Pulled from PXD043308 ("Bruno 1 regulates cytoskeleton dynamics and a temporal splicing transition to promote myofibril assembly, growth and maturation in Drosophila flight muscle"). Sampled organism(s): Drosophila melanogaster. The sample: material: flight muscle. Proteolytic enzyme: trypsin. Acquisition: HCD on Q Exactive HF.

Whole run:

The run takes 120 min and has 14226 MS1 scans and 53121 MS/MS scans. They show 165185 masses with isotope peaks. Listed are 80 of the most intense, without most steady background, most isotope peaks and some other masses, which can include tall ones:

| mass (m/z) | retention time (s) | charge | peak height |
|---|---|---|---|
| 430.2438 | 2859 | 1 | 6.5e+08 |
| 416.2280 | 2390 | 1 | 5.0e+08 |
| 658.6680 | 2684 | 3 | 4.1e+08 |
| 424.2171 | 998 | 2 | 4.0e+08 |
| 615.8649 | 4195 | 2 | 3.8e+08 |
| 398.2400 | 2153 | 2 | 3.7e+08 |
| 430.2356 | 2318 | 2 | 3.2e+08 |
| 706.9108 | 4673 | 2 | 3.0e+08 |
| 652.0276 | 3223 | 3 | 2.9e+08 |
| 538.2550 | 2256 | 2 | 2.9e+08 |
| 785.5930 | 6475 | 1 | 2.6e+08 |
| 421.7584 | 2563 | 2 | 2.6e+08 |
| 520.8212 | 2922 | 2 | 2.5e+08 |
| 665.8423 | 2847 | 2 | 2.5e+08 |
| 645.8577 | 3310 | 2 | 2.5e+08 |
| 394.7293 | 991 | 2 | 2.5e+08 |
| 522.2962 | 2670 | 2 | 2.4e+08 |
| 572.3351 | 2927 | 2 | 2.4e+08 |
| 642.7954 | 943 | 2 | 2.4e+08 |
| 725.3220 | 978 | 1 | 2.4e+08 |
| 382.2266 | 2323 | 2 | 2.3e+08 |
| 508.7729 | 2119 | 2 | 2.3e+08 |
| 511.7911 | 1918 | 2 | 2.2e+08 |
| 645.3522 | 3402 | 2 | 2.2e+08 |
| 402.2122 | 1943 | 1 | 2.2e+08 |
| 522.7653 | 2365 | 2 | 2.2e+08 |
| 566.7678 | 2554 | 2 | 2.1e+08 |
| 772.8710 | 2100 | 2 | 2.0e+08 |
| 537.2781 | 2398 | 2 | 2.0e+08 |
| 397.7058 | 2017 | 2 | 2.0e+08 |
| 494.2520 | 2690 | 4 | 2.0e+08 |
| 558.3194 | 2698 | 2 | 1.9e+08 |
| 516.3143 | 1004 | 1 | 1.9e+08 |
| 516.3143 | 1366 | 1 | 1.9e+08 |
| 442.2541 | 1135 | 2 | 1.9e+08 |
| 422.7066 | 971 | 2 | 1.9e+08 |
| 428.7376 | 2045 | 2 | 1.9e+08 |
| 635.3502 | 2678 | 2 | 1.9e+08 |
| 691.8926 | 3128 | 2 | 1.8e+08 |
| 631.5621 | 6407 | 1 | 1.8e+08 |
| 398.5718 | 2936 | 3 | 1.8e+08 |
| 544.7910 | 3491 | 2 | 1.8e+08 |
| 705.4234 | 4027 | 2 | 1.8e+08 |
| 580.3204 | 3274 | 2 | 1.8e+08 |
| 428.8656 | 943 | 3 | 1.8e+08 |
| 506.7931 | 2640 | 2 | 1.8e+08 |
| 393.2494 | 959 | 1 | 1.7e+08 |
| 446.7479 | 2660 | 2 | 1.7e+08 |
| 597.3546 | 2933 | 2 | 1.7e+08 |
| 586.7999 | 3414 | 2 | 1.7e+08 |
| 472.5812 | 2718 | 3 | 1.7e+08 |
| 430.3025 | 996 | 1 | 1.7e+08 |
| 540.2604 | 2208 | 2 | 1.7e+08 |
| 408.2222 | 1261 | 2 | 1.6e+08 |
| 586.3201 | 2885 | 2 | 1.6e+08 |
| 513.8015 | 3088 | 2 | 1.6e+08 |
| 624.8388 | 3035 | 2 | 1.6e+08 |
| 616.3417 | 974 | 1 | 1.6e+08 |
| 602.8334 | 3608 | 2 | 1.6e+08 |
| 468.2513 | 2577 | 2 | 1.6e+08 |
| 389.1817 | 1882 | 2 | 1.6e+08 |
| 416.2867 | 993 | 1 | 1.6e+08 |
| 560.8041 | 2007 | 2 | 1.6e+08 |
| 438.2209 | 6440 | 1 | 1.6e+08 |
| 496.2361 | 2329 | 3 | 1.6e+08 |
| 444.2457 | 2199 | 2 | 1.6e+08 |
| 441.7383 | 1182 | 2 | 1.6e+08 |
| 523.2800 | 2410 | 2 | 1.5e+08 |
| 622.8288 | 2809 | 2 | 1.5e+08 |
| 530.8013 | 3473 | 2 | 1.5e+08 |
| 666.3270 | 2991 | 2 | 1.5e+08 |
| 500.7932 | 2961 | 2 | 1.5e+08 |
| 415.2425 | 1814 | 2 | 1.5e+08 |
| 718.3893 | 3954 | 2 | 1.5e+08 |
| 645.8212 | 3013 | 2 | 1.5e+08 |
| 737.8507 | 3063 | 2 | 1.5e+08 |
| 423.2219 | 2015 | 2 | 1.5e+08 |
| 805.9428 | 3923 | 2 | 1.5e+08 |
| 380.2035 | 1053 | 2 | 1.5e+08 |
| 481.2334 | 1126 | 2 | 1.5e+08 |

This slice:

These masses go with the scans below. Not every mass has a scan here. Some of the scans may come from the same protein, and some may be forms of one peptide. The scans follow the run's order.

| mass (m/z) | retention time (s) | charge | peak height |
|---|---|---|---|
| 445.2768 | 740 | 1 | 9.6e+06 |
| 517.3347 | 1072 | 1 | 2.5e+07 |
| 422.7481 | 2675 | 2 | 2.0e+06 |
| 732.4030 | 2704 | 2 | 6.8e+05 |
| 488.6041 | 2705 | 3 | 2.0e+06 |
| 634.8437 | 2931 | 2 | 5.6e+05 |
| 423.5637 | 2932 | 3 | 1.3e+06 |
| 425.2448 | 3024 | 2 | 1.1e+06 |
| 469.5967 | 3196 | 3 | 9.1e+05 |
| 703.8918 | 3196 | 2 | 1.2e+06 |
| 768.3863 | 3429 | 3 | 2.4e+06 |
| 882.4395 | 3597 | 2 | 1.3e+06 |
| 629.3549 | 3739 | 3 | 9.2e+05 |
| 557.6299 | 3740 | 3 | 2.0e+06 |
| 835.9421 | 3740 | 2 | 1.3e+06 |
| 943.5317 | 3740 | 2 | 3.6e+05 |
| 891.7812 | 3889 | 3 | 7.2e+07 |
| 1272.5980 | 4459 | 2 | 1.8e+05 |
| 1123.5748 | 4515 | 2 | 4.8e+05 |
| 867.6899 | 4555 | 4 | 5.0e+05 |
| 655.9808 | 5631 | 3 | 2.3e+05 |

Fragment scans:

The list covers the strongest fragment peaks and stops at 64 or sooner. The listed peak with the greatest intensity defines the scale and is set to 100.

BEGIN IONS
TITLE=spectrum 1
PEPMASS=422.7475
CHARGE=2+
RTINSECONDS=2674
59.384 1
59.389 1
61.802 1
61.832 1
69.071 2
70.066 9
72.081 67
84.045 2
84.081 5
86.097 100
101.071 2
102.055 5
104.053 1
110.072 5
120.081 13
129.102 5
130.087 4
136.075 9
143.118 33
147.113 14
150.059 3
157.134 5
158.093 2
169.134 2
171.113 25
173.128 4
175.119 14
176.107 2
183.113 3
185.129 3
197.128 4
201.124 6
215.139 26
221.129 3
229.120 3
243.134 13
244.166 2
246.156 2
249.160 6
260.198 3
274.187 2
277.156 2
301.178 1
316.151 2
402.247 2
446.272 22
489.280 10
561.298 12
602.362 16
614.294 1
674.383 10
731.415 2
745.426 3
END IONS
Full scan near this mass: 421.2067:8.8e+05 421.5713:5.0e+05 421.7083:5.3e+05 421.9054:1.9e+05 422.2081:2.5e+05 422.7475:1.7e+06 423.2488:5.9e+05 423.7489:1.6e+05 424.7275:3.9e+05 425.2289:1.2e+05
Likeliest peptide: VALDSLAR
Confidence in the match: 99%
Labelled peaks:
175.12 → y1
246.16 → y2
446.27 → y4
561.30 → y5
674.38 → y6
745.43 → y7
171.11 → b2
158.09 → y1-NH3
143.12 → a2
157.13 → AL-CO internal
173.13 → SL-CO internal
183.11 → SL-H2O internal
185.13 → AL internal
201.12 → SL internal
229.12 → LD internal
316.15 → LDS internal
72.08 → imm. V
86.10 → imm. L/I

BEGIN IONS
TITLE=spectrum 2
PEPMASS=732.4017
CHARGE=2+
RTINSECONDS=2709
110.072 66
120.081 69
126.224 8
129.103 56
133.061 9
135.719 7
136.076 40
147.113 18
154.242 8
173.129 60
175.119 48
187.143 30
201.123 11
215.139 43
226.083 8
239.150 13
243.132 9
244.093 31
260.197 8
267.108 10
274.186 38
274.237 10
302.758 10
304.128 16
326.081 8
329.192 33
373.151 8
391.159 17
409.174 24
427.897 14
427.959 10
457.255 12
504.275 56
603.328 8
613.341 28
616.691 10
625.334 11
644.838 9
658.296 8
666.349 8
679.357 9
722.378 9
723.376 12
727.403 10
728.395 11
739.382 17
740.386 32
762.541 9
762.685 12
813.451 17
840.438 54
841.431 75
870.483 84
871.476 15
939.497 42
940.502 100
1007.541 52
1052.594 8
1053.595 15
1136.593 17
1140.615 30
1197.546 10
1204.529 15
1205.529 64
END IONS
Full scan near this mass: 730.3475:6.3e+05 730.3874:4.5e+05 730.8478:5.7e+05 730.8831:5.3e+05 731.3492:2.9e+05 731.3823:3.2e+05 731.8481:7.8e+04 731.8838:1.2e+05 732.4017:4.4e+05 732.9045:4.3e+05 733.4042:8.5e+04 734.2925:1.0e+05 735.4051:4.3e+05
Likeliest peptide: TLLEHGSLGVQPGR
Confidence in the match: 99%
Labelled peaks:
175.12 → y1
329.19 → y3
457.26 → y4
613.34 → y6
813.45 → y8
870.48 → y9
1136.59 → y11
625.33 → y12^2
215.14 → b2
1007.54 → b10
504.28 → b10^2
187.14 → a2
110.07 → imm. H

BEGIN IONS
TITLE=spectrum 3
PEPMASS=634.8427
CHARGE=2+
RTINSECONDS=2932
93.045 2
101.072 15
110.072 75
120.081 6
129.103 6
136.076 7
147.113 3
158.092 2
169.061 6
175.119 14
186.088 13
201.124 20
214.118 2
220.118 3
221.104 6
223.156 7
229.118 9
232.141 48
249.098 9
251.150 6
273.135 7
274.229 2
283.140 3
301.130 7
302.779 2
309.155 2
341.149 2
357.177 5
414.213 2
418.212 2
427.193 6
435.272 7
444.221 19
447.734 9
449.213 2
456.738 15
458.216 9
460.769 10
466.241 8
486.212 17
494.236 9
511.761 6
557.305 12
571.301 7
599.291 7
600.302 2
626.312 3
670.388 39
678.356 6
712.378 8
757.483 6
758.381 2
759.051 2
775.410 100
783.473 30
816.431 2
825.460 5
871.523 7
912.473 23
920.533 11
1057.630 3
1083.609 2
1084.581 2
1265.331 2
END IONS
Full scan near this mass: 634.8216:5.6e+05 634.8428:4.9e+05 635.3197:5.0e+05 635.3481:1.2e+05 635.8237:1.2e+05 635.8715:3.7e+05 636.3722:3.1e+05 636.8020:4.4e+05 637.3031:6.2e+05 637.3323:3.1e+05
Likeliest peptide: GQYHILLPDGR
Confidence in the match: 99%
Labelled peaks:
175.12 → y1
232.14 → y2
444.22 → y4
557.31 → y5
670.39 → y6
783.47 → y7
920.53 → y8
460.77 → y8^2
186.09 → b2
486.21 → b4
599.29 → b5
712.38 → b6
825.46 → b7
427.19 → y4-NH3
169.06 → b2-NH3
158.09 → a2
458.22 → a4
571.30 → a5
223.16 → HI-CO internal
251.15 → HI internal
273.14 → YH-CO internal
301.13 → YH internal
414.21 → YHI internal
101.07 → imm. Q
110.07 → imm. H
136.08 → imm. Y

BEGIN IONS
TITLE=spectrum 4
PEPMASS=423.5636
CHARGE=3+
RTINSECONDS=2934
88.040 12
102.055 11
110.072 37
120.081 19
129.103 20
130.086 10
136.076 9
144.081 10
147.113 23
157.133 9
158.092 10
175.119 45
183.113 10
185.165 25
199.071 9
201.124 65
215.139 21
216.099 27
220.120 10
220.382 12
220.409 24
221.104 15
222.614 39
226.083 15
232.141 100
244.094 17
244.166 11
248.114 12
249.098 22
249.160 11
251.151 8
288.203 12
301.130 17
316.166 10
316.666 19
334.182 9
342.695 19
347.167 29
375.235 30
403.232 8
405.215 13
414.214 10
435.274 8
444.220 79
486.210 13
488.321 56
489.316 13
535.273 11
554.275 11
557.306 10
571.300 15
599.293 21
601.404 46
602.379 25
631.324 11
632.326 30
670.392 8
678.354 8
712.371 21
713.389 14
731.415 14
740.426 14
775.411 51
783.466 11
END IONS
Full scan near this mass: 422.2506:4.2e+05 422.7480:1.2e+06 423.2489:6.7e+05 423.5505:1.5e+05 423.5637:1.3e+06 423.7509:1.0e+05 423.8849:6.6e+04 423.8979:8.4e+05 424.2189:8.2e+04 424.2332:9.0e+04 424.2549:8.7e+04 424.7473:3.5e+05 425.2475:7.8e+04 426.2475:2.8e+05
Same neutral mass as scan 3, in a different charge state and at about the same time. Shared peaks include scan 3's b5, b6, y1, y2, y4, y5, y6 and y7.
Likeliest peptide: GQYHILLPDGR
Confidence in the match: 99%
Labelled peaks:
175.12 → y1
232.14 → y2
347.17 → y3
444.22 → y4
222.61 → y4^2
557.31 → y5
670.39 → y6
783.47 → y7
486.21 → b4
599.29 → b5
712.37 → b6
158.09 → a2
571.30 → a5
414.21 → YHI internal
88.04 → imm. D
110.07 → imm. H
136.08 → imm. Y

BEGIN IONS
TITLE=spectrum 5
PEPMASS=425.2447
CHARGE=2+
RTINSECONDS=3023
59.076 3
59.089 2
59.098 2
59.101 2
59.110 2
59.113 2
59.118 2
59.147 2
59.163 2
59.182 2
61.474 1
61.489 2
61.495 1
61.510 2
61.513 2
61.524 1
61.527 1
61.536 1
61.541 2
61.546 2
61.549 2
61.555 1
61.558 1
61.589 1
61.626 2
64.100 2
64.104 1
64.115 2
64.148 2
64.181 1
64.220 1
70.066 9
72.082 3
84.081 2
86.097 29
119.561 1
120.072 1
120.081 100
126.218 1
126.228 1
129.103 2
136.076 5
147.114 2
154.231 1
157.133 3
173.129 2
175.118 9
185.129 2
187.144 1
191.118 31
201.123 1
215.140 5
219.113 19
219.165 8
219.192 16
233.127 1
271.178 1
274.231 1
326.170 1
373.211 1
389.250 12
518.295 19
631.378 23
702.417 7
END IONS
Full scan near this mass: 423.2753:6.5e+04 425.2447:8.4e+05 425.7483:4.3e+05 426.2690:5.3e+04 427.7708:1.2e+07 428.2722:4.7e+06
Likeliest peptide: FALETIR
Confidence in the match: 98%
Labelled peaks:
175.12 → y1
389.25 → y3
518.30 → y4
631.38 → y5
702.42 → y6
219.11 → b2
271.18 → y2-NH3
191.12 → a2
157.13 → AL-CO internal
185.13 → AL internal
187.14 → TI-CO internal
215.14 → TI internal
86.10 → imm. L/I
120.08 → imm. F

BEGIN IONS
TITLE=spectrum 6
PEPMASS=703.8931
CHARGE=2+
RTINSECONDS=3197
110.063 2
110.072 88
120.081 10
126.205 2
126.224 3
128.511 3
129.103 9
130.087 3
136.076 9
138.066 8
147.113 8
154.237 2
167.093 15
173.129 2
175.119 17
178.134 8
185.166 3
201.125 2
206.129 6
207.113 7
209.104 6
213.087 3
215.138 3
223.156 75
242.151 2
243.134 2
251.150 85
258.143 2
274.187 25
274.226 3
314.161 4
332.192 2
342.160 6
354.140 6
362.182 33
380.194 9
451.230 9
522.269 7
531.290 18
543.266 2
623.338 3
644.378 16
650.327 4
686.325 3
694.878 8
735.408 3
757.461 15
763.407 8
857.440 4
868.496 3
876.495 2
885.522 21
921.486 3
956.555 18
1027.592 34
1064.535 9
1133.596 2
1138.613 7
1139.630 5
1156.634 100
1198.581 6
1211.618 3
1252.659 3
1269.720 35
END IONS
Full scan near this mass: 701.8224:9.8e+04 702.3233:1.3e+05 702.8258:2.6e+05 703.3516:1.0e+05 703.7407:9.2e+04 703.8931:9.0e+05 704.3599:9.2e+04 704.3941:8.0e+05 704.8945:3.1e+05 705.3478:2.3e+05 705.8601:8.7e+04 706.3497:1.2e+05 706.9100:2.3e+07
Likeliest peptide: HLEAAQLLGAEVR
Confidence in the match: 99%
Labelled peaks:
175.12 → y1
274.19 → y2
531.29 → y5
644.38 → y6
757.46 → y7
885.52 → y8
956.56 → y9
1027.59 → y10
1156.63 → y11
1269.72 → y12
251.15 → b2
380.19 → b3
451.23 → b4
522.27 → b5
650.33 → b6
763.41 → b7
876.50 → b8
1133.60 → b11
868.50 → y8-NH3
362.18 → b3-H2O
223.16 → a2
215.14 → LE-CO internal
242.15 → QL internal
243.13 → LE internal
110.07 → imm. H

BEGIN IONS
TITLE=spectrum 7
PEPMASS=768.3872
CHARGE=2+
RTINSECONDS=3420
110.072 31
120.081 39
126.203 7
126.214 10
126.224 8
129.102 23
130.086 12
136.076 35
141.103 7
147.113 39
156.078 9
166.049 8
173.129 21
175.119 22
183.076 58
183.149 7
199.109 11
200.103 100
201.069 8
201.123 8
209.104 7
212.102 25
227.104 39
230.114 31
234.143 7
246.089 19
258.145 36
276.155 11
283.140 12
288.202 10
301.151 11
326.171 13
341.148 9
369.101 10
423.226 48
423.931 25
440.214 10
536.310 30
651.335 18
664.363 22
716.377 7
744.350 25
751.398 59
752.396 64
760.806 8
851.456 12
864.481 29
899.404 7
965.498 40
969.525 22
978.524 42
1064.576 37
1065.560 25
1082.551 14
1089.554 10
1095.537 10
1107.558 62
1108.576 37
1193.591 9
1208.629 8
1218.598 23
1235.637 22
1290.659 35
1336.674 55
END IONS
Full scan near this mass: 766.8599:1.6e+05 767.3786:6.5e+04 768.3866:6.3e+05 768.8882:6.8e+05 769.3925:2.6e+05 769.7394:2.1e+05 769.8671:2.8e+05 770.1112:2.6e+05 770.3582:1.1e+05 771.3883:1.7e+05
Likeliest peptide: AQTQENLSQLFEK
Confidence in the match: 99%
Labelled peaks:
147.11 → y1
276.16 → y2
423.23 → y3
536.31 → y4
664.36 → y5
751.40 → y6
864.48 → y7
978.52 → y8
1107.56 → y9
1235.64 → y10
1336.67 → y11
200.10 → b2
301.15 → b3
129.10 → y1-H2O
130.09 → y1-NH3
258.15 → y2-H2O
1089.55 → y9-H2O
1218.60 → y10-NH3
183.08 → b2-NH3
283.14 → b3-H2O
1095.54 → b10-H2O
173.13 → LS-CO internal
201.12 → LS internal
212.10 → QT-H2O internal
230.11 → QT internal
120.08 → imm. F
Another precursor seems to contribute: MNPEVNVTAYELR (2+), giving y1 175.12, b2 246.09, y2 288.20, y6 752.40, y7 851.46, y8 965.50, y9 1064.58

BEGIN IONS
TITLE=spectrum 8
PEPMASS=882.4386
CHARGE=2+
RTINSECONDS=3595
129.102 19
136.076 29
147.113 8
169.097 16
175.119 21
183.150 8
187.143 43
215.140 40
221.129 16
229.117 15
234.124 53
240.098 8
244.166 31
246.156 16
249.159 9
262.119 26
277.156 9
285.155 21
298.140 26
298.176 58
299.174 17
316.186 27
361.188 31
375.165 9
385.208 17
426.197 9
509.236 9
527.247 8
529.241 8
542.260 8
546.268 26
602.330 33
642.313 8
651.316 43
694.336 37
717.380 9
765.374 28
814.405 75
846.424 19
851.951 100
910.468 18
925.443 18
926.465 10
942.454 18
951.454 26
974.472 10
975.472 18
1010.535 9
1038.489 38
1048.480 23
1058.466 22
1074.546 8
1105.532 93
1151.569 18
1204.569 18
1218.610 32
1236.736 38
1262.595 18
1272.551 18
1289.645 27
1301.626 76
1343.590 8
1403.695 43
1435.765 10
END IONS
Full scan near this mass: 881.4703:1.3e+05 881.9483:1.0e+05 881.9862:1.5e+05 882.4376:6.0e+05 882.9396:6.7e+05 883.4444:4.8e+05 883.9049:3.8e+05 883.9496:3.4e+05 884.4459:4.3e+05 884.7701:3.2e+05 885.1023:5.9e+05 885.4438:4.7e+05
Likeliest peptide: NFVNAIYQPDNLEAR
Confidence in the match: 99%
Labelled peaks:
175.12 → y1
246.16 → y2
602.33 → y5
814.41 → y7
942.45 → y8
1105.53 → y9
1218.61 → y10
1289.65 → y11
1403.70 → y12
262.12 → b2
361.19 → b3
546.27 → b5
925.44 → y8-NH3
529.24 → b5-NH3
234.12 → a2
285.16 → VNA internal
299.17 → NAI internal
136.08 → imm. Y

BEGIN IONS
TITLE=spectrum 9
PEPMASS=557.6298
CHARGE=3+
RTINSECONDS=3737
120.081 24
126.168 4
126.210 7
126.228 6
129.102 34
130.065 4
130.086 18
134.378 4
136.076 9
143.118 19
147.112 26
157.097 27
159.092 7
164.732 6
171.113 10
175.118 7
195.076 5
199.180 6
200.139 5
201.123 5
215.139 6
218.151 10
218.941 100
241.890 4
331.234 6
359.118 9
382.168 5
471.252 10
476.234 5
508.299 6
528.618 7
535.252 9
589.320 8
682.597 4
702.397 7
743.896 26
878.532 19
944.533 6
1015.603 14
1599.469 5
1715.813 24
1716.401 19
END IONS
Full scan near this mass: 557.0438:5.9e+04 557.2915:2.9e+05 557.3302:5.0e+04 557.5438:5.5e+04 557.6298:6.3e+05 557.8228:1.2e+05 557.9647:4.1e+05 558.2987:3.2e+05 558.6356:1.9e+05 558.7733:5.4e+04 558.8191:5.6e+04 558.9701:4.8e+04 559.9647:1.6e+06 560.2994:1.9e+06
Likeliest peptide: SPDDQIHGLTYLLAK
Confidence in the match: 90%
Labelled peaks:
147.11 → y1
218.15 → y2
331.23 → y3
878.53 → y8
508.30 → y9^2
743.90 → y13^2
528.62 → y14^3
129.10 → y1-H2O
130.09 → y1-NH3
200.14 → y2-H2O
201.12 → y2-NH3
157.10 → a2
359.12 → DDQ internal
136.08 → imm. Y

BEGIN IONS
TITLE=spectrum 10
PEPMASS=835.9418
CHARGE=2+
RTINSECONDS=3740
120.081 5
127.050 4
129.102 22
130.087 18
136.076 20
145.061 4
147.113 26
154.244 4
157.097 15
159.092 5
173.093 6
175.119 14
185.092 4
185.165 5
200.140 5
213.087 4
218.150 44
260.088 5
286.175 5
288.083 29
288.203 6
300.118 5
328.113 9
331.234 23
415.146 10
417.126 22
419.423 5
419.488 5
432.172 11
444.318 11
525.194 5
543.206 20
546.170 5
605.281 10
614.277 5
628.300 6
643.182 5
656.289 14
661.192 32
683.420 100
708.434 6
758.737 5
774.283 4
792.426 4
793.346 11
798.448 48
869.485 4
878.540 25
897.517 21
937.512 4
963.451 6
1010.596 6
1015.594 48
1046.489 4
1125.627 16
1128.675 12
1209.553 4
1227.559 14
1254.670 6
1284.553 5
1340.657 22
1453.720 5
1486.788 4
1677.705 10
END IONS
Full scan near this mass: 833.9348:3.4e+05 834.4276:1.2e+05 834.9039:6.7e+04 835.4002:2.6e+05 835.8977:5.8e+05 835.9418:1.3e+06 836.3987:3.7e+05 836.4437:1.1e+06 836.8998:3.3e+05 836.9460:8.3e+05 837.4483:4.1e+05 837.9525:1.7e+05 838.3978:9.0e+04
The same neutral mass as scan 9, in a different charge state and at about the same time. The peaks in common include scan 9's y1, y2, y3 and y8.
Likeliest peptide: SPDDQIHGLTYLLAK
Confidence in the match: 99%
Labelled peaks:
147.11 → y1
218.15 → y2
331.23 → y3
444.32 → y4
708.43 → y6
878.54 → y8
1015.59 → y9
1128.68 → y10
1486.79 → y13
792.43 → y14^2
185.09 → b2
300.12 → b3
415.15 → b4
543.21 → b5
656.29 → b6
793.35 → b7
963.45 → b9
1227.56 → b11
1340.66 → b12
1453.72 → b13
129.10 → y1-H2O
130.09 → y1-NH3
200.14 → y2-H2O
525.19 → b5-H2O
1046.49 → b10-H2O
1209.55 → b11-H2O
605.28 → b11-H2O^2
157.10 → a2
213.09 → PD internal
328.11 → PDD internal
136.08 → imm. Y

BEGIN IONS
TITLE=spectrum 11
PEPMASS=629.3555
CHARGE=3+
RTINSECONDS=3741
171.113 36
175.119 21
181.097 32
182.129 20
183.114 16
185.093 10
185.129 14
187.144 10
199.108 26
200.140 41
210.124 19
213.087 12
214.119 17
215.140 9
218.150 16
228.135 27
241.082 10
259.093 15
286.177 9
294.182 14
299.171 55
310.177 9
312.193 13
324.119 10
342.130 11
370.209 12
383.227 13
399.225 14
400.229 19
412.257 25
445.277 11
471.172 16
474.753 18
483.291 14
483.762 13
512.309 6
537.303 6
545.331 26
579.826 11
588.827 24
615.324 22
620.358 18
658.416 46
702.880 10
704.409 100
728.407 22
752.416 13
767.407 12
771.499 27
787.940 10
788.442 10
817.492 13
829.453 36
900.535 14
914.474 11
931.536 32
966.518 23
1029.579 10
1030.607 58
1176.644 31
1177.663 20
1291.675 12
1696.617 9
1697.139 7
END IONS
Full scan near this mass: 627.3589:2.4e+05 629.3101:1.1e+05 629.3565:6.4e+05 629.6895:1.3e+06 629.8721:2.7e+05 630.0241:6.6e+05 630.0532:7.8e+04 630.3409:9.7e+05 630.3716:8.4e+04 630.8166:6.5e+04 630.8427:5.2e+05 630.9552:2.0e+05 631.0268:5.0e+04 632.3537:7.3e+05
Likeliest peptide: PTLAVIDPLHTLSQPQR
Confidence in the match: 99%
Labelled peaks:
175.12 → y1
400.23 → y3
615.32 → y5
728.41 → y6
829.45 → y7
966.52 → y8
483.76 → y8^2
1176.64 → y10
588.83 → y10^2
1291.68 → y11
702.88 → y12^2
752.42 → y13^2
787.94 → y14^2
199.11 → b2
312.19 → b3
383.23 → b4
579.83 → b11^2
474.75 → y8-H2O^2
181.10 → b2-H2O
294.18 → b3-H2O
171.11 → a2
286.18 → TLA internal
399.23 → AVID internal
788.44 → y14^2 isotope

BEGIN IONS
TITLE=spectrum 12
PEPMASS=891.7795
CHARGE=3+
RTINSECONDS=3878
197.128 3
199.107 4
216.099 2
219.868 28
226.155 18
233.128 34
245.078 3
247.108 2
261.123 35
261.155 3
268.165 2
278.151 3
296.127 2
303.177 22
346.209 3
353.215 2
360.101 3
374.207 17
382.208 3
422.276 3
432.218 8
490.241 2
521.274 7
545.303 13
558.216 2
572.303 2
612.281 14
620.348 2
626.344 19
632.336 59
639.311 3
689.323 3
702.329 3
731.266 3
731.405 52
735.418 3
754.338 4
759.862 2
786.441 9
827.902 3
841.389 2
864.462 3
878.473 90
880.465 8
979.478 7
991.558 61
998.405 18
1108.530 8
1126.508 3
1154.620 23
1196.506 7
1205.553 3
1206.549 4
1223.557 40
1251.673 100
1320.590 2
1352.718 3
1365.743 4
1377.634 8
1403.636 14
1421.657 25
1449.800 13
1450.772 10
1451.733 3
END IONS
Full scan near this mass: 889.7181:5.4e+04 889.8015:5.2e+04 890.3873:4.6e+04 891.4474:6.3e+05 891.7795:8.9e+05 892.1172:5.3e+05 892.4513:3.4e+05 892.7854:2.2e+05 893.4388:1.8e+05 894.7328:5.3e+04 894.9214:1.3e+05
Likeliest peptide: no confident match
Seems to contain ions of: PKPVANQEDEDPTPYLFVSLEQR (3+), giving b2 226.16, y2 303.18, b4 422.28, y3 432.22, y4 545.30, y5 632.34, y6 731.41, b7 735.42, b8 864.46, y7 878.47, b9 979.48, y8 991.56, b10 1108.53, y9 1154.62, b11 1223.56, y10 1251.67, y11 1352.72, b13 1421.66

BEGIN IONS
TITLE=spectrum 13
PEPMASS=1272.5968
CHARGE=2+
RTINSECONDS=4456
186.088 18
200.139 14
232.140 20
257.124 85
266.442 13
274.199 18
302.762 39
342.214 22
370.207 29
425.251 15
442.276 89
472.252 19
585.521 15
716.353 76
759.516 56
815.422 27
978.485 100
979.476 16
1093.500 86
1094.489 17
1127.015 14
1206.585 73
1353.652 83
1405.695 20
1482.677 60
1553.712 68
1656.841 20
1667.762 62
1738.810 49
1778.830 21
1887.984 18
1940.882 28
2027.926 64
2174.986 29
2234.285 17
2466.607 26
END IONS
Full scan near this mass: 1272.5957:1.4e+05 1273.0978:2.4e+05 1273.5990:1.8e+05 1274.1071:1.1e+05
Likeliest peptide: AANLFSSDANAEFLDYVNC[+57.0215]PIGR
Confidence in the match: 99%
Labelled peaks:
232.14 → y2
442.28 → y4
716.35 → y6
815.42 → y7
978.49 → y8
1093.50 → y9
1206.59 → y10
1353.65 → y11
1482.68 → y12
1553.71 → y13
1667.76 → y14
1738.81 → y15
1940.88 → y17
2027.93 → y18
2174.99 → y19
257.12 → b3
370.21 → b4
425.25 → y4-NH3
342.21 → a4
186.09 → AN internal

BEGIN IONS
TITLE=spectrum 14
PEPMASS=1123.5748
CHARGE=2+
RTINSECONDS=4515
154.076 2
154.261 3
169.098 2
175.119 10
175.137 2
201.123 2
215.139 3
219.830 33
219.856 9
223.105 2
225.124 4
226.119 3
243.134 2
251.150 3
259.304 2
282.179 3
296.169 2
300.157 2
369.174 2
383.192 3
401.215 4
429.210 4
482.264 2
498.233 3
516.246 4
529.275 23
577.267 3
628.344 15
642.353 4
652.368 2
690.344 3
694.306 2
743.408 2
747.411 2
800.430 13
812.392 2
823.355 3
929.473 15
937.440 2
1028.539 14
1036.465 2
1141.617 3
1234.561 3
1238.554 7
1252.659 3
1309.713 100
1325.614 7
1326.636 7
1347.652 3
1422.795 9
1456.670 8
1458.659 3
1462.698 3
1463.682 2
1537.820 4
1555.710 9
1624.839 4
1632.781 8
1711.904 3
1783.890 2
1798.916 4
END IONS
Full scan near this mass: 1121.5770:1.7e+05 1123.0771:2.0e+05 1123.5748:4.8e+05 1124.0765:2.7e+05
Likeliest peptide: ELGFSSSDIPALVEGTLPQER at M+1
Confidence in the match: 99%
Labelled peaks:
175.12 → y1
529.28 → y4
642.35 → y5
743.41 → y6
800.43 → y7
929.47 → y8
1028.54 → y9
1141.62 → y10
1309.71 → y12
1422.80 → y13
1537.82 → y14
1624.84 → y15
1711.90 → y16
1798.92 → y17
243.13 → b2
300.16 → b3
823.36 → b8
225.12 → b2-H2O
429.21 → b4-H2O
516.25 → b5-H2O
215.14 → a2
169.10 → PA internal
226.12 → PQ internal
282.18 → IPA internal

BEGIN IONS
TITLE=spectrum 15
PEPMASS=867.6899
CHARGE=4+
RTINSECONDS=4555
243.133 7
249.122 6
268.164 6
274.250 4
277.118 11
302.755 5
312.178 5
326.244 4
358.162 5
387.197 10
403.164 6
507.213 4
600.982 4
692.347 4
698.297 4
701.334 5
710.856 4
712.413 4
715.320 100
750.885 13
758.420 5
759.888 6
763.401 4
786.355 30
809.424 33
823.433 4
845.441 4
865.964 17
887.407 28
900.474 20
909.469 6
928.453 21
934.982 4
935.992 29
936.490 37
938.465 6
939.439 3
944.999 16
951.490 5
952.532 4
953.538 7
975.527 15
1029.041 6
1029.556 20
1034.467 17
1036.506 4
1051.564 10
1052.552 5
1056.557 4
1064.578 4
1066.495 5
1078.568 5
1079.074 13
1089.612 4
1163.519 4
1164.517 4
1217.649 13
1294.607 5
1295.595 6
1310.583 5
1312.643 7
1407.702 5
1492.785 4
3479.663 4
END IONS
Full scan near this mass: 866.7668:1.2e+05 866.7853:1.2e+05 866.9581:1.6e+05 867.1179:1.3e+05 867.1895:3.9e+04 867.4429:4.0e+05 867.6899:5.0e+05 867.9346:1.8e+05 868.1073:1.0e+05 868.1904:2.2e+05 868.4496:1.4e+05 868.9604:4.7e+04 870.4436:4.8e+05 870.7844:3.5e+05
Likeliest peptide: GYSADHALIPHGLSVVISAPAVFEFTAPAC[+57.0215]PDR at M+2
Confidence in the match: 90%
Labelled peaks:
387.20 → y3
715.32 → y6
358.16 → y6^2
786.36 → y7
887.41 → y8
1034.47 → y9
1163.52 → y10
1310.58 → y11
928.45 → b9
759.89 → b15^2
809.42 → b16^2
865.96 → b17^2
909.47 → b18^2
945.00 → b19^2
1029.04 → b21^2
1078.57 → b22^2
698.30 → y6-NH3
750.89 → b15-H2O^2
900.47 → b18-H2O^2
935.99 → b19-H2O^2
249.12 → FT internal
268.16 → PAV internal
277.12 → FE internal
936.49 → b19-H2O^2 isotope
1079.07 → b22^2 isotope
1164.52 → y10 isotope

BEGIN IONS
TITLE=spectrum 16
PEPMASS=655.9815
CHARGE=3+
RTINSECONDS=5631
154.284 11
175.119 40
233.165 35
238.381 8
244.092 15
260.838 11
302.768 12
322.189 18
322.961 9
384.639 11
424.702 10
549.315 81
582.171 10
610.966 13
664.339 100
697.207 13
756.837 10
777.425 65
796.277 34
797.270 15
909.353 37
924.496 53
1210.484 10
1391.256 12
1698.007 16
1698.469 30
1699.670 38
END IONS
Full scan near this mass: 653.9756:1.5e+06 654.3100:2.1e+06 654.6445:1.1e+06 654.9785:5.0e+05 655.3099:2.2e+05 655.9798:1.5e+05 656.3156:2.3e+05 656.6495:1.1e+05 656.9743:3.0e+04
Likeliest peptide: none found

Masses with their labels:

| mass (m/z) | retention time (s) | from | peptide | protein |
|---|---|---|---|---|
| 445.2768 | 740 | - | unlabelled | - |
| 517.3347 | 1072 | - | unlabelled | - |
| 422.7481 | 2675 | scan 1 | VALDSLAR | T3dh |
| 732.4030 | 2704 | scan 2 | TLLEHGSLGVQPGR | Cpr50Ca |
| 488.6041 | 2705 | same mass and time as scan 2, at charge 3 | TLLEHGSLGVQPGR | Cpr50Ca |
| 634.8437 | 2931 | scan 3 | GQYHILLPDGR | Cpr50Ca |
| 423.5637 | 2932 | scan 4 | GQYHILLPDGR | Cpr50Ca |
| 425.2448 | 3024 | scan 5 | FALETIR | T3dh |
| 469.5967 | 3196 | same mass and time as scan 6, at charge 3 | HLEAAQLLGAEVR | T3dh |
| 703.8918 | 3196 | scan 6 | HLEAAQLLGAEVR | T3dh |
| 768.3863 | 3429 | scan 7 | AQTQENLSQLFEK | T3dh |
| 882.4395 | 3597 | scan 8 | NFVNAIYQPDNLEAR | T3dh |
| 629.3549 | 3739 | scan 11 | PTLAVIDPLHTLSQPQR | T3dh |
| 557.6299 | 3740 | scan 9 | SPDDQIHGLTYLLAK | Cpr50Ca |
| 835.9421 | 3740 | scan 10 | SPDDQIHGLTYLLAK | Cpr50Ca |
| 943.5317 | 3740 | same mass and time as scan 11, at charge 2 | PTLAVIDPLHTLSQPQR | T3dh |
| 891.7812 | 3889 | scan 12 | unlabelled | - |
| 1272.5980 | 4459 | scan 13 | AANLFSSDANAEFLDYVNC[+57.0215]PIGR | T3dh |
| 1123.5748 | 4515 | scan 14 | ELGFSSSDIPALVEGTLPQER at M+1 | T3dh |
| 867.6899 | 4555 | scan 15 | GYSADHALIPHGLSVVISAPAVFEFTAPAC[+57.0215]PDR at M+2 | T3dh |
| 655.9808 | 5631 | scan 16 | unlabelled | - |

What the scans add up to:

- Scans 1, 5, 6, 7, 8, 11, 13, 14 and 15: 9 peptides of Probable hydroxyacid-oxoacid transhydrogenase, mitochondrial (T3dh, Q9W265). These scans cover residues 89-96, 145-167, 215-231, 282-288, 290-304, 344-389, 419-439 and 447-459 of its 464 residues.
- Scans 2, 3, 4, 9 and 10: 3 peptides of Cuticular protein 50Ca (Cpr50Ca, Q7JZ94). These scans cover residues 547-561, 601-614 and 780-790 of its 815 residues.